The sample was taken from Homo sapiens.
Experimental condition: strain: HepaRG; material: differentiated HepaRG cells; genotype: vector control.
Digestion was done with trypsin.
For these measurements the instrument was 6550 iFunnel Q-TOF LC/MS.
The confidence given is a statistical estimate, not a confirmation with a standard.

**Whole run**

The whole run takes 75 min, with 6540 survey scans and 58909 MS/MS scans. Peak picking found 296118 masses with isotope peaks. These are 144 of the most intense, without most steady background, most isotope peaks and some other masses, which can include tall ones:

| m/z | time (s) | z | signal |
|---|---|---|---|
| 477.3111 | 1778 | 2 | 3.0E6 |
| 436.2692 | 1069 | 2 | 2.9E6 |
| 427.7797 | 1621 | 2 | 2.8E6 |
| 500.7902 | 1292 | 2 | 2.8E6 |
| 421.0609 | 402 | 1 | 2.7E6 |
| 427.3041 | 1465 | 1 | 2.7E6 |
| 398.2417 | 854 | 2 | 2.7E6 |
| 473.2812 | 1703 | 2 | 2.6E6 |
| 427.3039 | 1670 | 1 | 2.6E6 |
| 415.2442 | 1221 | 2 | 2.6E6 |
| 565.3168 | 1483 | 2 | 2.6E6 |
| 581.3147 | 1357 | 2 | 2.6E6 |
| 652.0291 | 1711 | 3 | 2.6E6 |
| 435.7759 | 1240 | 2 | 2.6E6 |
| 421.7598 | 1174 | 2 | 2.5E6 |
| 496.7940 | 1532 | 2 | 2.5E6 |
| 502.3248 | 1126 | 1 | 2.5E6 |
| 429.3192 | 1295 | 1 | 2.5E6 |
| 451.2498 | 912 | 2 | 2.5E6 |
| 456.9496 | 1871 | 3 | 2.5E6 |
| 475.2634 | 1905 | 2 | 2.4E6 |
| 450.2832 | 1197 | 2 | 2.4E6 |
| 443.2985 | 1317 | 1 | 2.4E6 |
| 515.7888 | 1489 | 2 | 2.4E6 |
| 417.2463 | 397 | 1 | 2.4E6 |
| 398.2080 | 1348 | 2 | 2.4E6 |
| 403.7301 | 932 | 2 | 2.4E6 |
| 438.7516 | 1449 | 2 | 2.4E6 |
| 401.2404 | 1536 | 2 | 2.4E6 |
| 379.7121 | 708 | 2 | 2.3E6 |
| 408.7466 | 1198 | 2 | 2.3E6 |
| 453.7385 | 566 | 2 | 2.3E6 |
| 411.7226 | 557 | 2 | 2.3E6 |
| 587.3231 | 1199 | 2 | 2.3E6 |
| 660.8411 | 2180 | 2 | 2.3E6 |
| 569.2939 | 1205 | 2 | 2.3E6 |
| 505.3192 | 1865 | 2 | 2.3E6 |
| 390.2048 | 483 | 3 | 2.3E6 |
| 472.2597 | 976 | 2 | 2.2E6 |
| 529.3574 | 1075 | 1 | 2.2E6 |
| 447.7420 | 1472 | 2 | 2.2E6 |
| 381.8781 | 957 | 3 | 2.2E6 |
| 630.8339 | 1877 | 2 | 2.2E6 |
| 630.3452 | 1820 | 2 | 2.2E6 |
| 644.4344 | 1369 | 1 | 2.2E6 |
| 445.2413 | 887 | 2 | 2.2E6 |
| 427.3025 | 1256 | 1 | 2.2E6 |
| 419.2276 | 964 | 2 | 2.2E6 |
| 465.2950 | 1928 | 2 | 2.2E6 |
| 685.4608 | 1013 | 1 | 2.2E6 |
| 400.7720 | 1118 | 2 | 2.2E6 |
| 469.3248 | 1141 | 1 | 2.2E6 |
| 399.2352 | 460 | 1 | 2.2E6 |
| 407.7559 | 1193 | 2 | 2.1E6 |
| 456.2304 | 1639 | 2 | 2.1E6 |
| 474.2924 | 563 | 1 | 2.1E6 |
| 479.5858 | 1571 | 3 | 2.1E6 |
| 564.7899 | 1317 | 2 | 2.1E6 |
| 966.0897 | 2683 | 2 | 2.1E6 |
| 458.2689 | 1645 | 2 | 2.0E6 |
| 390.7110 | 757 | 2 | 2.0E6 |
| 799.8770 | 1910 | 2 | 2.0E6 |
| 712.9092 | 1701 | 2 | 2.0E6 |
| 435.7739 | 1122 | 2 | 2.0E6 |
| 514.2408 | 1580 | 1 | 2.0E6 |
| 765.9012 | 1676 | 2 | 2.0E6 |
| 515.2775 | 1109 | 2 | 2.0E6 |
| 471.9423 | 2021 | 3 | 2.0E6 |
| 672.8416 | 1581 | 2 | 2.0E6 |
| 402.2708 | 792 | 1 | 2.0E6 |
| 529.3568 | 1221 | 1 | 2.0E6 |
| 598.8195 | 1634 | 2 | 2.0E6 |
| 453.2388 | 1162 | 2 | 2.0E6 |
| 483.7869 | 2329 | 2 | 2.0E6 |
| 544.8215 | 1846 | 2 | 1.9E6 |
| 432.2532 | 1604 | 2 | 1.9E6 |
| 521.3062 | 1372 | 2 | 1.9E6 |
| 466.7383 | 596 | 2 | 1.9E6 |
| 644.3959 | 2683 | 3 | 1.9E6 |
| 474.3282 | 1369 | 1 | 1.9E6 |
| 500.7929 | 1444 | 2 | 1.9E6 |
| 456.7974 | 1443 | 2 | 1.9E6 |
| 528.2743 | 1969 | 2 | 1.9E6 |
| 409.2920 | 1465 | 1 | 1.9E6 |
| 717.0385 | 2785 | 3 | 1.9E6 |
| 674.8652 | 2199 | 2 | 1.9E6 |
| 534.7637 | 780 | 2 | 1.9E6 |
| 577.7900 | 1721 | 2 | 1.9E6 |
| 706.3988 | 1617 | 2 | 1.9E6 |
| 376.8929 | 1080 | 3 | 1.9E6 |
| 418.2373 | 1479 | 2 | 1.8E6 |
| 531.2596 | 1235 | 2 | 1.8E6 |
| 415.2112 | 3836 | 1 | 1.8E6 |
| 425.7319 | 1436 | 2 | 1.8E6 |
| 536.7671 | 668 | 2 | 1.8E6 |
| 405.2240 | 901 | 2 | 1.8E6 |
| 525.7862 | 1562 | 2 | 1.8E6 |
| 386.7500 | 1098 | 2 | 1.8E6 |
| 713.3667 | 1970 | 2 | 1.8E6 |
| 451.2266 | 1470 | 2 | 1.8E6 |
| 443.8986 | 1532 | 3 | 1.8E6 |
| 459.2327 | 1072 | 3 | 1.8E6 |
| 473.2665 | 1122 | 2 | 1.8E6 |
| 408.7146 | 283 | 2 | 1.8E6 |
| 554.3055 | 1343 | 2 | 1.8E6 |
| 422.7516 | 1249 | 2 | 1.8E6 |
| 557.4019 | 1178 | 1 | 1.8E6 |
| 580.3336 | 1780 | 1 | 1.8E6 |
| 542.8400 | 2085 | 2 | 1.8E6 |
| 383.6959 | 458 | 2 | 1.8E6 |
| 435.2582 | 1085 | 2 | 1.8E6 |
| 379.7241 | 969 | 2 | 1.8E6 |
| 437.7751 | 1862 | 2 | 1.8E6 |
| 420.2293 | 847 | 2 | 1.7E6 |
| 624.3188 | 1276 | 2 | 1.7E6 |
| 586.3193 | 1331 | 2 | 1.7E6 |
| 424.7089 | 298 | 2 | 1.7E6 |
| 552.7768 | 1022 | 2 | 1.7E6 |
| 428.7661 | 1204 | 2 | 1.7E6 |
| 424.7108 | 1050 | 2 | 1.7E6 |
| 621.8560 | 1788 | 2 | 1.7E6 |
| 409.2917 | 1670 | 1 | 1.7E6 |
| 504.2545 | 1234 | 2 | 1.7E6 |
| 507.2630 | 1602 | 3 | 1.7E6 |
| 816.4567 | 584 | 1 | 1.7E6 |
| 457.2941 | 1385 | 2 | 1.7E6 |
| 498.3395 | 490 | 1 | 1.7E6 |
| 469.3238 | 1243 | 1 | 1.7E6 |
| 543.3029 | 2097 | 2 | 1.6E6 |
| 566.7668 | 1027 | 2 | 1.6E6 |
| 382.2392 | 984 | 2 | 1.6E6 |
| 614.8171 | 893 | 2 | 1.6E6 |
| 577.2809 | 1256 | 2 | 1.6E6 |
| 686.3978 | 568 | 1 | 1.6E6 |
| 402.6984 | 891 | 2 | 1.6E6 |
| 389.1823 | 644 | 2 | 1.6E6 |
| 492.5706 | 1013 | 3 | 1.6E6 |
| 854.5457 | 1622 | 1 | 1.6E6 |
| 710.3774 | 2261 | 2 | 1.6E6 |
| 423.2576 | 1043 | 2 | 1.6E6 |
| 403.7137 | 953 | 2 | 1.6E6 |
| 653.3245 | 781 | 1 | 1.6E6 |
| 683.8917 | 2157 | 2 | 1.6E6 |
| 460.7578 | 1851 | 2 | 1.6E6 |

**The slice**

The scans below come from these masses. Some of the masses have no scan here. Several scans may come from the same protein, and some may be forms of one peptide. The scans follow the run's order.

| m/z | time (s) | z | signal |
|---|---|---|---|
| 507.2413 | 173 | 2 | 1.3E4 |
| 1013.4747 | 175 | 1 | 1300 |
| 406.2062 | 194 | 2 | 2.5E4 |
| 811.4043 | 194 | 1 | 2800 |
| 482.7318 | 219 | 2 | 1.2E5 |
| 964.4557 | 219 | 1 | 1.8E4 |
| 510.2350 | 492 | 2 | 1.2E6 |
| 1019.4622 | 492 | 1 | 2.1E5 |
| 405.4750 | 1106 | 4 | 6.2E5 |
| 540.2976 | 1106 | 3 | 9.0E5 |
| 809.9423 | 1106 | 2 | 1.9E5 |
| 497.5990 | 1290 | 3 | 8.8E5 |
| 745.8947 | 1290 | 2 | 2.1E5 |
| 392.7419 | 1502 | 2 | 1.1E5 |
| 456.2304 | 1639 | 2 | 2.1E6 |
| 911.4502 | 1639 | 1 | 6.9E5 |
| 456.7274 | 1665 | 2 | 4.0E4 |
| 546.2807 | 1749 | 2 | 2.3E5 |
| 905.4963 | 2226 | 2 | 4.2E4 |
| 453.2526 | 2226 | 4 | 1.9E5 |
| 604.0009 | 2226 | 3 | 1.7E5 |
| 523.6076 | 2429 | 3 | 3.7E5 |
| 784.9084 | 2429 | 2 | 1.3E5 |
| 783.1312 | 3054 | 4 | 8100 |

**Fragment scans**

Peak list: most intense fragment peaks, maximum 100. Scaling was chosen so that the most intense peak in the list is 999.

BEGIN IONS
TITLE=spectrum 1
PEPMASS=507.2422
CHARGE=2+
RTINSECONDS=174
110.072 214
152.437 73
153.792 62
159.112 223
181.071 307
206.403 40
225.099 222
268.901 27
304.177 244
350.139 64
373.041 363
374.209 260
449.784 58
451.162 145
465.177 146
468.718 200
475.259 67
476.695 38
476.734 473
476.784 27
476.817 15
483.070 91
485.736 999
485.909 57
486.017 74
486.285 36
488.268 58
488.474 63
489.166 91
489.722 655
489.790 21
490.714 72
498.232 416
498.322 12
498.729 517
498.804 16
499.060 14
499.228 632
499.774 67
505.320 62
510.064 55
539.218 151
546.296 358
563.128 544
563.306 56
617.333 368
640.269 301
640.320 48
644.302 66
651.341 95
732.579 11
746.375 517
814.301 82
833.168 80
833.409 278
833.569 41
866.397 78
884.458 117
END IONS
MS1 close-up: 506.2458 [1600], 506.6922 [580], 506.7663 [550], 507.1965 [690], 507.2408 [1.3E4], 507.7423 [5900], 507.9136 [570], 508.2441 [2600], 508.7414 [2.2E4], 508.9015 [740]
Ranked matches:
  (+43.01)-HSEAATAQR - probable
Fragment assignments:
prec-NH3++ 13C: 499.228
y7: 746.375
prec-NH3++: 498.729
prec-H2O++: 498.232
y6: 617.333
y5: 546.296
b1: 181.071
b6: 640.269
y8: 833.409
y3: 374.209
imm(H): 110.072
b5: 539.218
y4: 475.259

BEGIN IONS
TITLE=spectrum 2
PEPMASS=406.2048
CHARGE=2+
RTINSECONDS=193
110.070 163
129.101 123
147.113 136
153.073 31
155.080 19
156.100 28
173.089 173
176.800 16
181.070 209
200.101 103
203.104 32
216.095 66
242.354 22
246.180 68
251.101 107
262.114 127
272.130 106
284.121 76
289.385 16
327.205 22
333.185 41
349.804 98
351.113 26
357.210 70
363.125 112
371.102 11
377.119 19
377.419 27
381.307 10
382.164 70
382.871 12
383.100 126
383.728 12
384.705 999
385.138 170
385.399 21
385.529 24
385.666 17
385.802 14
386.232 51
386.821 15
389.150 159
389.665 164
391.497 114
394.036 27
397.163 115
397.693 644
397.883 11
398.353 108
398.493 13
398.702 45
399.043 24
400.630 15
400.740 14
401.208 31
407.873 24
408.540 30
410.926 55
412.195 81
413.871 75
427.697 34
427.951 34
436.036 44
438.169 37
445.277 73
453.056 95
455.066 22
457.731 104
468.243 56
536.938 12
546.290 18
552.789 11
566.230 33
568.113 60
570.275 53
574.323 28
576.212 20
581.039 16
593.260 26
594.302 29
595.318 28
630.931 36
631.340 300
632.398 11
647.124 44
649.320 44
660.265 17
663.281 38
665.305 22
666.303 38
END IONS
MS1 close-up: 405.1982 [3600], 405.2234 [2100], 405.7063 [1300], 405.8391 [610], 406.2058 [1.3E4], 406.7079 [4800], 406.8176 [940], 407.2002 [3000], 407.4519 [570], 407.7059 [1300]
Ranked matches:
  (+43.01)-HGEAQVK - probable
Fragment assignments:
prec-NH3++: 397.693
y6: 631.340
b1: 181.070
imm(H): 110.070
y1: 147.113
y1-H2O: 129.101
y4: 445.277
y3-NH3: 357.210
y2: 246.180
b4: 438.169
b5: 566.230
y5: 574.323
b6: 665.305

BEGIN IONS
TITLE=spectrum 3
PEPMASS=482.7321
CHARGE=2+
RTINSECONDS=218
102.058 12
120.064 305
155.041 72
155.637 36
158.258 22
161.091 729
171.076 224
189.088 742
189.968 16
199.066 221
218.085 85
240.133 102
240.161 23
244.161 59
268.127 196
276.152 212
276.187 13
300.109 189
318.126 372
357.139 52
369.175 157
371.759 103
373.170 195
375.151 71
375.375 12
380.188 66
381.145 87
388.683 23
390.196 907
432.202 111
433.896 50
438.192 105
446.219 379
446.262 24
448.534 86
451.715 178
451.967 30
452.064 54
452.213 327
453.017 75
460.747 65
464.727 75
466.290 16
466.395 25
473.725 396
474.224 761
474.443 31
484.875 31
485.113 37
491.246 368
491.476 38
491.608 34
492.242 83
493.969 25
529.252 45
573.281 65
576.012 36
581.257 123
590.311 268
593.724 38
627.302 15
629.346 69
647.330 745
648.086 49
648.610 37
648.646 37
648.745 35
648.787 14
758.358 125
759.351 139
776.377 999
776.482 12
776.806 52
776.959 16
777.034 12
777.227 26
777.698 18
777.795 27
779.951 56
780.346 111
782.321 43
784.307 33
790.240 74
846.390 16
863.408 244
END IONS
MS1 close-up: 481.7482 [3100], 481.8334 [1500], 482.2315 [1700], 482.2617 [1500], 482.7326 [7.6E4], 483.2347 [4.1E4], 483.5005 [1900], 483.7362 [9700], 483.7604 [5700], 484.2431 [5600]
Ranked matches:
  TSEGVTNEK - secure
Fragment assignments:
y7: 776.377
y3: 390.196
b5: 474.224
y6: 647.330
b2: 189.088
a2: 161.091
prec-H2O++: 473.725
a5: 446.219
b3: 318.126
y4: 491.246
y5: 590.311
y8: 863.408
b2-H2O: 171.076
y2: 276.152
y3-NH3: 373.170
y7-NH3: 759.351
y7-H2O: 758.358
y8++: 432.202
b4: 375.151
y5-NH3: 573.281
b4-H2O: 357.139
y8-NH3: 846.390

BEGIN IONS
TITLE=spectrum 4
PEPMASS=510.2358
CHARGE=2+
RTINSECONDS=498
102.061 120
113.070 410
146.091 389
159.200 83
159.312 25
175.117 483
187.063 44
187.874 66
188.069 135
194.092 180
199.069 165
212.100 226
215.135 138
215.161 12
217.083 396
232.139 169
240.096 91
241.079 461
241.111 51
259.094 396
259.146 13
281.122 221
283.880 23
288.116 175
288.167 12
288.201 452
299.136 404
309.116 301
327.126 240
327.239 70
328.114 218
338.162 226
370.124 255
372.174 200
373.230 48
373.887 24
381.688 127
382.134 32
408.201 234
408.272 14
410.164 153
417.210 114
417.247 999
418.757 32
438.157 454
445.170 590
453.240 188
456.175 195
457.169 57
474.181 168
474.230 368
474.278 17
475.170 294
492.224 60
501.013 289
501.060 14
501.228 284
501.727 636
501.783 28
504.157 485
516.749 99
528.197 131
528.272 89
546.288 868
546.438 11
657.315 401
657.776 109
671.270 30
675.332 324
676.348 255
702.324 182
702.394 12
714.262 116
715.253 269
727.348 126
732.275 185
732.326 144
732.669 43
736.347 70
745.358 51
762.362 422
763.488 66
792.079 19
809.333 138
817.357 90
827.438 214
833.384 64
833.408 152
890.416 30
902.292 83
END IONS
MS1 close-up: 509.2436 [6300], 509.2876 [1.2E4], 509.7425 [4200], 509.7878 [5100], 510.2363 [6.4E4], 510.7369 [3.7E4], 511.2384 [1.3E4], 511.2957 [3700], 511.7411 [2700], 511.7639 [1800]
Ranked matches:
  EGASEEEIR - secure
Fragment assignments:
y3: 417.247
y4: 546.288
prec-NH3++: 501.727
y1: 175.117
y2: 288.201
y6: 762.362
y5-H2O: 657.315
y5: 675.332
internal SEEE: 475.170
prec-H2O++: 501.228
b4-H2O: 327.126
y7-H2O++: 408.201
y5++: 338.162
internal EEI: 372.174
b5-H2O: 456.175
b7: 732.275
internal ASE: 288.116
b5: 474.181
y7: 833.408
y6++: 381.688
b7-H2O: 714.262
y7++: 417.210
b3-H2O: 240.096
y4-H2O: 528.272
y8: 890.416

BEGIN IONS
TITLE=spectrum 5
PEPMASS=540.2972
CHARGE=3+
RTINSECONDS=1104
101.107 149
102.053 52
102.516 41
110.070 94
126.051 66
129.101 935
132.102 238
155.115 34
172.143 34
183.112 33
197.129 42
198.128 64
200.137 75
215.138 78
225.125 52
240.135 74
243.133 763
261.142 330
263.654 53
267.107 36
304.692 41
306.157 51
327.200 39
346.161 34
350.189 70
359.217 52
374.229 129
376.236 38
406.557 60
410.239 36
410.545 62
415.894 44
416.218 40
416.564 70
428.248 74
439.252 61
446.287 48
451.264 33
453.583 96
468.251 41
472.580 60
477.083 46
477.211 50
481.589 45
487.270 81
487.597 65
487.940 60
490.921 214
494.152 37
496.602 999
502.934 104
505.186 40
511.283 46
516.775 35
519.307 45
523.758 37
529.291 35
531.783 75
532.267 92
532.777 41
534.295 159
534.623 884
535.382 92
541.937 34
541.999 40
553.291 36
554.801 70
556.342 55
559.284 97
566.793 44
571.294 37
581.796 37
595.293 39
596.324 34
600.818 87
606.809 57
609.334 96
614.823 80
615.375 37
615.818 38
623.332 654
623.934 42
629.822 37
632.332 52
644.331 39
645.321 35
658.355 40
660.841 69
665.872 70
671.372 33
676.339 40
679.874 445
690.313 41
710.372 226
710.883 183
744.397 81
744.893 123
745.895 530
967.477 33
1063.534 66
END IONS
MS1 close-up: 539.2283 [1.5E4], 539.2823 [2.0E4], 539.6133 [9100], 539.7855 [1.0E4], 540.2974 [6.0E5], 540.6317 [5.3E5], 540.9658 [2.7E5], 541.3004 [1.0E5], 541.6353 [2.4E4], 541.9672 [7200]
Ranked matches:
  KAVEKPPQTEHIEL - secure
Fragment assignments:
prec-NH3+++: 534.623
y2-H2O: 243.133
b11++: 623.332
y13++: 745.895
b12++: 679.874
y2: 261.142
y1: 132.102
y12++: 710.372
prec-H2O+++: 534.295
a1: 101.107
y3: 374.229
b13++ 13C: 744.893
imm(H): 110.070
y9++: 532.267
b13++: 744.397
b11-NH3++: 614.823
b2: 200.137
b4: 428.248
b10++: 554.801
y11++: 660.841
y9: 1063.534
b5: 556.342
imm(E): 102.053
y4: 511.283
internal PPQTEH: 690.313
b6++: 327.200
y9-NH3++: 523.758
internal EH: 267.107
b4-H2O: 410.239
a2: 172.143
y10++: 596.324
b12-NH3++: 671.372
b2-NH3: 183.112
internal KPPQ: 451.264

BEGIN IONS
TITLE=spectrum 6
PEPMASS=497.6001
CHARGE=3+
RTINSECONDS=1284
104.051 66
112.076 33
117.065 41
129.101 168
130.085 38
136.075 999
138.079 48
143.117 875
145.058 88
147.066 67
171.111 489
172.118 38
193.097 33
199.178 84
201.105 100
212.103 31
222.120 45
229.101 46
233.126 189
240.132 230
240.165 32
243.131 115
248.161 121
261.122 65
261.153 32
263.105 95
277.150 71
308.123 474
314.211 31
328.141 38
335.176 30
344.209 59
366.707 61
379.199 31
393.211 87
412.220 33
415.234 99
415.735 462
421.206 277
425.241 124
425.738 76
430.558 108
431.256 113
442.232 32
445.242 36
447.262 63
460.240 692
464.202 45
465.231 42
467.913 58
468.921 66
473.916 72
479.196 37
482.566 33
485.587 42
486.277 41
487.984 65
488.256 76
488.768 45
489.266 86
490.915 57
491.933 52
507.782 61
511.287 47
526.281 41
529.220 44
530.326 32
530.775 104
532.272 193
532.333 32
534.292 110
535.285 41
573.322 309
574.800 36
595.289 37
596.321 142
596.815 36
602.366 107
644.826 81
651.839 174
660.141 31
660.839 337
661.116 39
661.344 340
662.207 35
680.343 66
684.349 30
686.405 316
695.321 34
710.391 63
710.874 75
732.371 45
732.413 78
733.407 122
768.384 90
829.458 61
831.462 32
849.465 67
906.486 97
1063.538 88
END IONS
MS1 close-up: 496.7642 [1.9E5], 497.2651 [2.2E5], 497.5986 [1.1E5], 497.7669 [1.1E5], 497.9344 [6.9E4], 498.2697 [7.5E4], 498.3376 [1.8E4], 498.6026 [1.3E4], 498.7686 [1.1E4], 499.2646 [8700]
Against scan 5, the neutral mass is about 128.09 Da lighter. Recurring here: that scan's y4, y9, y9++, y10++ and y11++. Moved by the same mass, divided by the ion's charge: scan 5's b13++ to 680.343 (b12++ here).
Ranked matches:
  AVEKPPQTEHIEL - secure
Fragment assignments:
a2: 143.117
b2: 171.111
y11++ 13C: 661.344
y11++: 660.839
y9++: 532.272
y11-H2O++: 651.839
y10++: 596.321
y2-H2O: 243.131
y9: 1063.538
y12+++: 473.916
b12++: 680.343
b7-H2O++: 366.707
y4: 511.287

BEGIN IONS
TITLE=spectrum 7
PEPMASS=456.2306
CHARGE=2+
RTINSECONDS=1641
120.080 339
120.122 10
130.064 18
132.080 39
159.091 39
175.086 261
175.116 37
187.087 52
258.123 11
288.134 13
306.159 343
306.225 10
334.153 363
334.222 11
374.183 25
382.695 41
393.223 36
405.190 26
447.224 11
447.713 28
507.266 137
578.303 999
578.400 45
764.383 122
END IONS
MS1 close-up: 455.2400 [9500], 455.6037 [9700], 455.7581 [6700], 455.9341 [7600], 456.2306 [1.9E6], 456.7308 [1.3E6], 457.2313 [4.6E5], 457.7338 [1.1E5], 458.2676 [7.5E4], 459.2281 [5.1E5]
Ranked matches:
  FWANFAR - secure
Fragment assignments:
y5: 578.303
b2: 334.153
a2: 306.159
imm(F): 120.080
y4: 507.266
y6: 764.383
y6++: 382.695
imm(W): 159.091
y1: 175.116
y3: 393.223
prec-NH3++: 447.713
b3: 405.190
y6-NH3++: 374.183
internal WA: 258.123
prec-H2O++: 447.224

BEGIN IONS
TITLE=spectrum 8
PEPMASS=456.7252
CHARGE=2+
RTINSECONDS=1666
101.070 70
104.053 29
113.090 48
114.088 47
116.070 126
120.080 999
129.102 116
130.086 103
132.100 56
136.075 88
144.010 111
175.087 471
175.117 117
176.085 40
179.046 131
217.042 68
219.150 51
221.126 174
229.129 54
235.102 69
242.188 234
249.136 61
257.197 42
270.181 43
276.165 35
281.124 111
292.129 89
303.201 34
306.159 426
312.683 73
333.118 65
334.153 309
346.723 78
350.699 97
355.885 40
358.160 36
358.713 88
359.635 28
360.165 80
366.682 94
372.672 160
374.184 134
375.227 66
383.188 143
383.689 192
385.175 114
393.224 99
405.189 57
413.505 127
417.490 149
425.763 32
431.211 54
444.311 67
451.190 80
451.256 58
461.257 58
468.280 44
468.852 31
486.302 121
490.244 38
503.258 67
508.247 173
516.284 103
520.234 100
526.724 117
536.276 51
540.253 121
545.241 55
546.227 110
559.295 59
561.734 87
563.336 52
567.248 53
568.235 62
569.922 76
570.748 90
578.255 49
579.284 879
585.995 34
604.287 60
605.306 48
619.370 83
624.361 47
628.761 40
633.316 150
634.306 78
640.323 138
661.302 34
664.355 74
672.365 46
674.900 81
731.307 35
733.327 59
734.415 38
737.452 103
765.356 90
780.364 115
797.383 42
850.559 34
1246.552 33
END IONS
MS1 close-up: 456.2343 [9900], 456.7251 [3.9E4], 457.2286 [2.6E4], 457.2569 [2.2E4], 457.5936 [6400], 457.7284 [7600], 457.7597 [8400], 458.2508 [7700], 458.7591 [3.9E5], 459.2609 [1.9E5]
Compared with scan 7, this peptide measures about 0.99 Da heavier. Recurring here: scan 7's b2, b3, y1 and y3. Shifted by that mass, divided by the ion's charge: that scan's y4 to 508.247, y5 to 579.284, y6 to 765.356, y6++ to 383.188.
Ranked matches:
  FWAN(+0.98)FAR - probable
Fragment assignments:
imm(F): 120.080
y5: 579.284
a2: 306.159
b2: 334.153
y4: 508.247
y6++: 383.188
y1: 175.117
y3: 393.224
y6: 765.356
b3: 405.189
y2-NH3: 229.129

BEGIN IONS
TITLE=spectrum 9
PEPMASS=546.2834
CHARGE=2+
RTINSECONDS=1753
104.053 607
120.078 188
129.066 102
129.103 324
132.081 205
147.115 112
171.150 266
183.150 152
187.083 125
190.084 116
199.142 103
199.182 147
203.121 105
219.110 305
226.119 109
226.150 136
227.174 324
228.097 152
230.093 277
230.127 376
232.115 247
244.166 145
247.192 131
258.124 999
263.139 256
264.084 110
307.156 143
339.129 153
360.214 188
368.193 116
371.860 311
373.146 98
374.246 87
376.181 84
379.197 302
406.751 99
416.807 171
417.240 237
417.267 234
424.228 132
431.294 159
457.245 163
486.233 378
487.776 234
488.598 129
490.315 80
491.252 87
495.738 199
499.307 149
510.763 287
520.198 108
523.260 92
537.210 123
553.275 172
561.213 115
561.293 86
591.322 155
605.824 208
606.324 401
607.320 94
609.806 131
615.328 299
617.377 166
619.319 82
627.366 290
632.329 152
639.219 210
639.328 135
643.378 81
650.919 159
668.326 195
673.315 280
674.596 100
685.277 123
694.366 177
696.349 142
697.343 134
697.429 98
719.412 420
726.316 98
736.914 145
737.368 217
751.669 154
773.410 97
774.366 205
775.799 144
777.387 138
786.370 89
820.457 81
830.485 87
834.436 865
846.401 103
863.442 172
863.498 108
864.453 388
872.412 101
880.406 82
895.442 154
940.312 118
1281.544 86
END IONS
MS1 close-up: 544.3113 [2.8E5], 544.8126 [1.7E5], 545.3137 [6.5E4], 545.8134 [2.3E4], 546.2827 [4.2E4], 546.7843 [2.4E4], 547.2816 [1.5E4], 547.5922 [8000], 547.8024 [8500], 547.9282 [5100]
Ranked matches:
  AWDIGVATMK - secure
Fragment assignments:
b2: 258.124
y8: 834.436
imm(M): 104.053
y7: 719.412
y6: 606.324
b4: 486.233
a2: 230.127
y1-H2O: 129.103
y3: 379.197
y9++: 510.763
y7++: 360.214
y1: 147.115
b3: 373.146

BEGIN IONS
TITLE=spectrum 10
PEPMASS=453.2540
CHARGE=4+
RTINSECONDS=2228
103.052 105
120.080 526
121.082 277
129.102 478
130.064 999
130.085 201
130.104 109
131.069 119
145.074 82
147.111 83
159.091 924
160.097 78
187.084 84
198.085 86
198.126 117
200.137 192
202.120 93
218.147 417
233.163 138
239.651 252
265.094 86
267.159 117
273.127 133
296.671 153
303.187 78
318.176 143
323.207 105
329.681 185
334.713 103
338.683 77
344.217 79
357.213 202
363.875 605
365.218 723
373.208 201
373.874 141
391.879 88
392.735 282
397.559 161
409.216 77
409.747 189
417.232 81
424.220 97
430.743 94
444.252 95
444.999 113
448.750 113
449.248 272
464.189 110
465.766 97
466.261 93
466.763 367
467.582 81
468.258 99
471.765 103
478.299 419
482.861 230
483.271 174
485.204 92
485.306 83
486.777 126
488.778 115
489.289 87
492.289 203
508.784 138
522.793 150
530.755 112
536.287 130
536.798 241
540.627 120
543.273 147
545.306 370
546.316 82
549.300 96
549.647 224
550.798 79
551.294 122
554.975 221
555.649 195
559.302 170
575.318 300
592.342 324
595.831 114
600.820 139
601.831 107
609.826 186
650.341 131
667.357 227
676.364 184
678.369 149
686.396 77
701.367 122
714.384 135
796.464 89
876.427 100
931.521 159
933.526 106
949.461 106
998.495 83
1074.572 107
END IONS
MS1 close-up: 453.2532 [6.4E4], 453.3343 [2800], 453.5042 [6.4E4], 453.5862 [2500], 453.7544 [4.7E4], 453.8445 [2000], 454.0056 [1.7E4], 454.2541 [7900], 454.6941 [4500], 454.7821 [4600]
Ranked matches:
  LKDKEVAFWTNLFAK - secure
Fragment assignments:
imm(W): 159.091
y3: 365.218
imm(F): 120.080
y1-H2O: 129.102
y4: 478.299
y2: 218.147
y5: 592.342
y5-NH3: 575.318
b7++: 392.735
y4++: 239.651
b3: 357.213
b9+++: 373.208
y1-NH3: 130.085
y2-H2O: 200.137
b10++: 609.826
y6-NH3: 676.364
b9++: 559.302
b8: 931.521
y5++: 296.671
b10-H2O++: 600.820
b12-H2O++: 714.384
prec-H2O++++: 448.750
y9++: 549.300
b8++: 466.261
y1: 147.111
b4: 485.306
b9-NH3++: 550.798
imm(W) 13C: 160.097
y6-NH3++: 338.683

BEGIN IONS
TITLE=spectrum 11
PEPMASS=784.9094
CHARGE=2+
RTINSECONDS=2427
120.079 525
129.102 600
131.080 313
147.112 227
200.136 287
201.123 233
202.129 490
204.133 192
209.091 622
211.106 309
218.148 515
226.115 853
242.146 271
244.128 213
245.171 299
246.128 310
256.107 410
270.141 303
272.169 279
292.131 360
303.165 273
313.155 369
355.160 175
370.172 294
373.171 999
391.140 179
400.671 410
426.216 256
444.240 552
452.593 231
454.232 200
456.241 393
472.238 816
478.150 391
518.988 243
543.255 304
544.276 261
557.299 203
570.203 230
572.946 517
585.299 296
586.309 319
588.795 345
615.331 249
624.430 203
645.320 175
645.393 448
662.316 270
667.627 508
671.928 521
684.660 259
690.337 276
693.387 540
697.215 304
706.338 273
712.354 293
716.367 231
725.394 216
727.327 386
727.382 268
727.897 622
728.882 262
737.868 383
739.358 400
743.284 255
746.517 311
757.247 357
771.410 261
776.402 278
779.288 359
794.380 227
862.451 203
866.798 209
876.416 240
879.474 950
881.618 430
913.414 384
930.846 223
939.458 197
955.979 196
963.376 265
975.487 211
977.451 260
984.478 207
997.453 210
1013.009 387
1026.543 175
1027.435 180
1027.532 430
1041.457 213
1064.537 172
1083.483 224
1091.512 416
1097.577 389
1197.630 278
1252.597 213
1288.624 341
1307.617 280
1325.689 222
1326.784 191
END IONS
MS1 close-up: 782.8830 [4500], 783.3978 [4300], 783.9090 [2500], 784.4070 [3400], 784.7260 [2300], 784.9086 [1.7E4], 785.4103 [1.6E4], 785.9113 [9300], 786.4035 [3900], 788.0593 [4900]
Relative to scan 10, the neutral mass is about 241.18 Da lighter. Recurring here: that scan's y1 and y2. Moved by the same mass: that scan's b4 to 244.128 (b2 here), b8 to 690.337 (b6 here).
Ranked matches:
  DKEVAFWTNLFAK - secure
Fragment assignments:
b3: 373.171
y7: 879.474
b2-H2O: 226.115
b4: 472.238
y1-H2O: 129.102
y6: 693.387
imm(F): 120.079
y2: 218.148
b9: 1091.512
y9: 1097.577
prec-NH3++: 776.402
b6: 690.337
y12++: 727.382
b7: 876.416
y2-NH3: 201.123
y1: 147.112
y11: 1325.689
b2: 244.128
y7-NH3: 862.451
b4-H2O: 454.232
b3-H2O: 355.160
y8: 1026.543

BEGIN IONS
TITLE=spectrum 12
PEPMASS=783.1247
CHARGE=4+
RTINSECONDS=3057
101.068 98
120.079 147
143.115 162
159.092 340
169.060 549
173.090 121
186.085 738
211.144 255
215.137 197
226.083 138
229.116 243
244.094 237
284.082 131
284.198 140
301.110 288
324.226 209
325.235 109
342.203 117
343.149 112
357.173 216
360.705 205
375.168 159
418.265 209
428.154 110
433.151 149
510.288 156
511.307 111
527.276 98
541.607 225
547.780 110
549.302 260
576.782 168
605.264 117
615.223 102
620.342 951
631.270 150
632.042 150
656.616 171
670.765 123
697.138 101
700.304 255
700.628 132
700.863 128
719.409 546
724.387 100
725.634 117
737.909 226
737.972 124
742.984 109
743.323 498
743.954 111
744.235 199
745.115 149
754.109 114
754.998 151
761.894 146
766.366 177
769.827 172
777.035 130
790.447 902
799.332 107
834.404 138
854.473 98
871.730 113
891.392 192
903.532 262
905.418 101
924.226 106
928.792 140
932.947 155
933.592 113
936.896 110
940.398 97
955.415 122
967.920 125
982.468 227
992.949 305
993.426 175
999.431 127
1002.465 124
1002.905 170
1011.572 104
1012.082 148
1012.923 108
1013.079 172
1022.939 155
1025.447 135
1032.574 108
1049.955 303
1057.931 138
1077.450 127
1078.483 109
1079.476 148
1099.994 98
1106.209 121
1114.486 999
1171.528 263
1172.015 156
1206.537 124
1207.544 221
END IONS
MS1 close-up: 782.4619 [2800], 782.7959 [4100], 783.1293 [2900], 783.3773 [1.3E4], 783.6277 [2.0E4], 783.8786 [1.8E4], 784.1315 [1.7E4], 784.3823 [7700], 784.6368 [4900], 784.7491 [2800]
Ranked matches: unidentified

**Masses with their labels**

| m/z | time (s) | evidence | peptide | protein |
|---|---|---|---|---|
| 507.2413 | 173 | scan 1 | (+43.01)-HSEAATAQR | HNRNPD |
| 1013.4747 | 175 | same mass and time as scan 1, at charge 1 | (+43.01)-HSEAATAQR | HNRNPD |
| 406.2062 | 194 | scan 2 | (+43.01)-HGEAQVK | PGAM1 (or a close relative) |
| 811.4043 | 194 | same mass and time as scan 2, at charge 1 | (+43.01)-HGEAQVK | PGAM1 (or a close relative) |
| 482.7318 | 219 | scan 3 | TSEGVTNEK | FKBP5 |
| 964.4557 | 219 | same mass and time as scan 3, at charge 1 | TSEGVTNEK | FKBP5 |
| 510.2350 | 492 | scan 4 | EGASEEEIR | CES1 |
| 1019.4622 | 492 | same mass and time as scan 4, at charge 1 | EGASEEEIR | CES1 |
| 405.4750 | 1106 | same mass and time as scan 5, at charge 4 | KAVEKPPQTEHIEL | CES1 |
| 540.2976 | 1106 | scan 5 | KAVEKPPQTEHIEL | CES1 |
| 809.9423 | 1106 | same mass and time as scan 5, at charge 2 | KAVEKPPQTEHIEL | CES1 |
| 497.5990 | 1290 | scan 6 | AVEKPPQTEHIEL | CES1 |
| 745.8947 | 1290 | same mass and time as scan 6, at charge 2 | AVEKPPQTEHIEL | CES1 |
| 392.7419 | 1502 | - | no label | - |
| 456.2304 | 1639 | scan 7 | FWANFAR | CES1 |
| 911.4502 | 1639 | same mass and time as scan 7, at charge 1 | FWANFAR | CES1 |
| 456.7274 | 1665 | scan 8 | FWAN(+0.98)FAR | CES1 |
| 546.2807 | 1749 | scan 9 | AWDIGVATMK | FKBP5 |
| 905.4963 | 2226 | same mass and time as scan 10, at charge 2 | LKDKEVAFWTNLFAK | CES1 |
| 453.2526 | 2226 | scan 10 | LKDKEVAFWTNLFAK | CES1 |
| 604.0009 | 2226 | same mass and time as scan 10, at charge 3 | LKDKEVAFWTNLFAK | CES1 |
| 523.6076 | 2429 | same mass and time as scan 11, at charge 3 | DKEVAFWTNLFAK | CES1 |
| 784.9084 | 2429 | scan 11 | DKEVAFWTNLFAK | CES1 |
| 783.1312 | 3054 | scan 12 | no label | - |

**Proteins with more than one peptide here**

- Scans 3 and 9: 2 peptides of Peptidyl-prolyl cis-trans isomerase FKBP5 (FKBP5, Q13451). These scans cover residues 89-98 and 433-441 of its 457 residues.
- Scans 4, 5, 6, 7, 8, 10 and 11: 6 peptides of Liver carboxylesterase 1 (CES1, P23141). These scans cover residues 483-491, 499-505 and 539-567 of its 567 residues.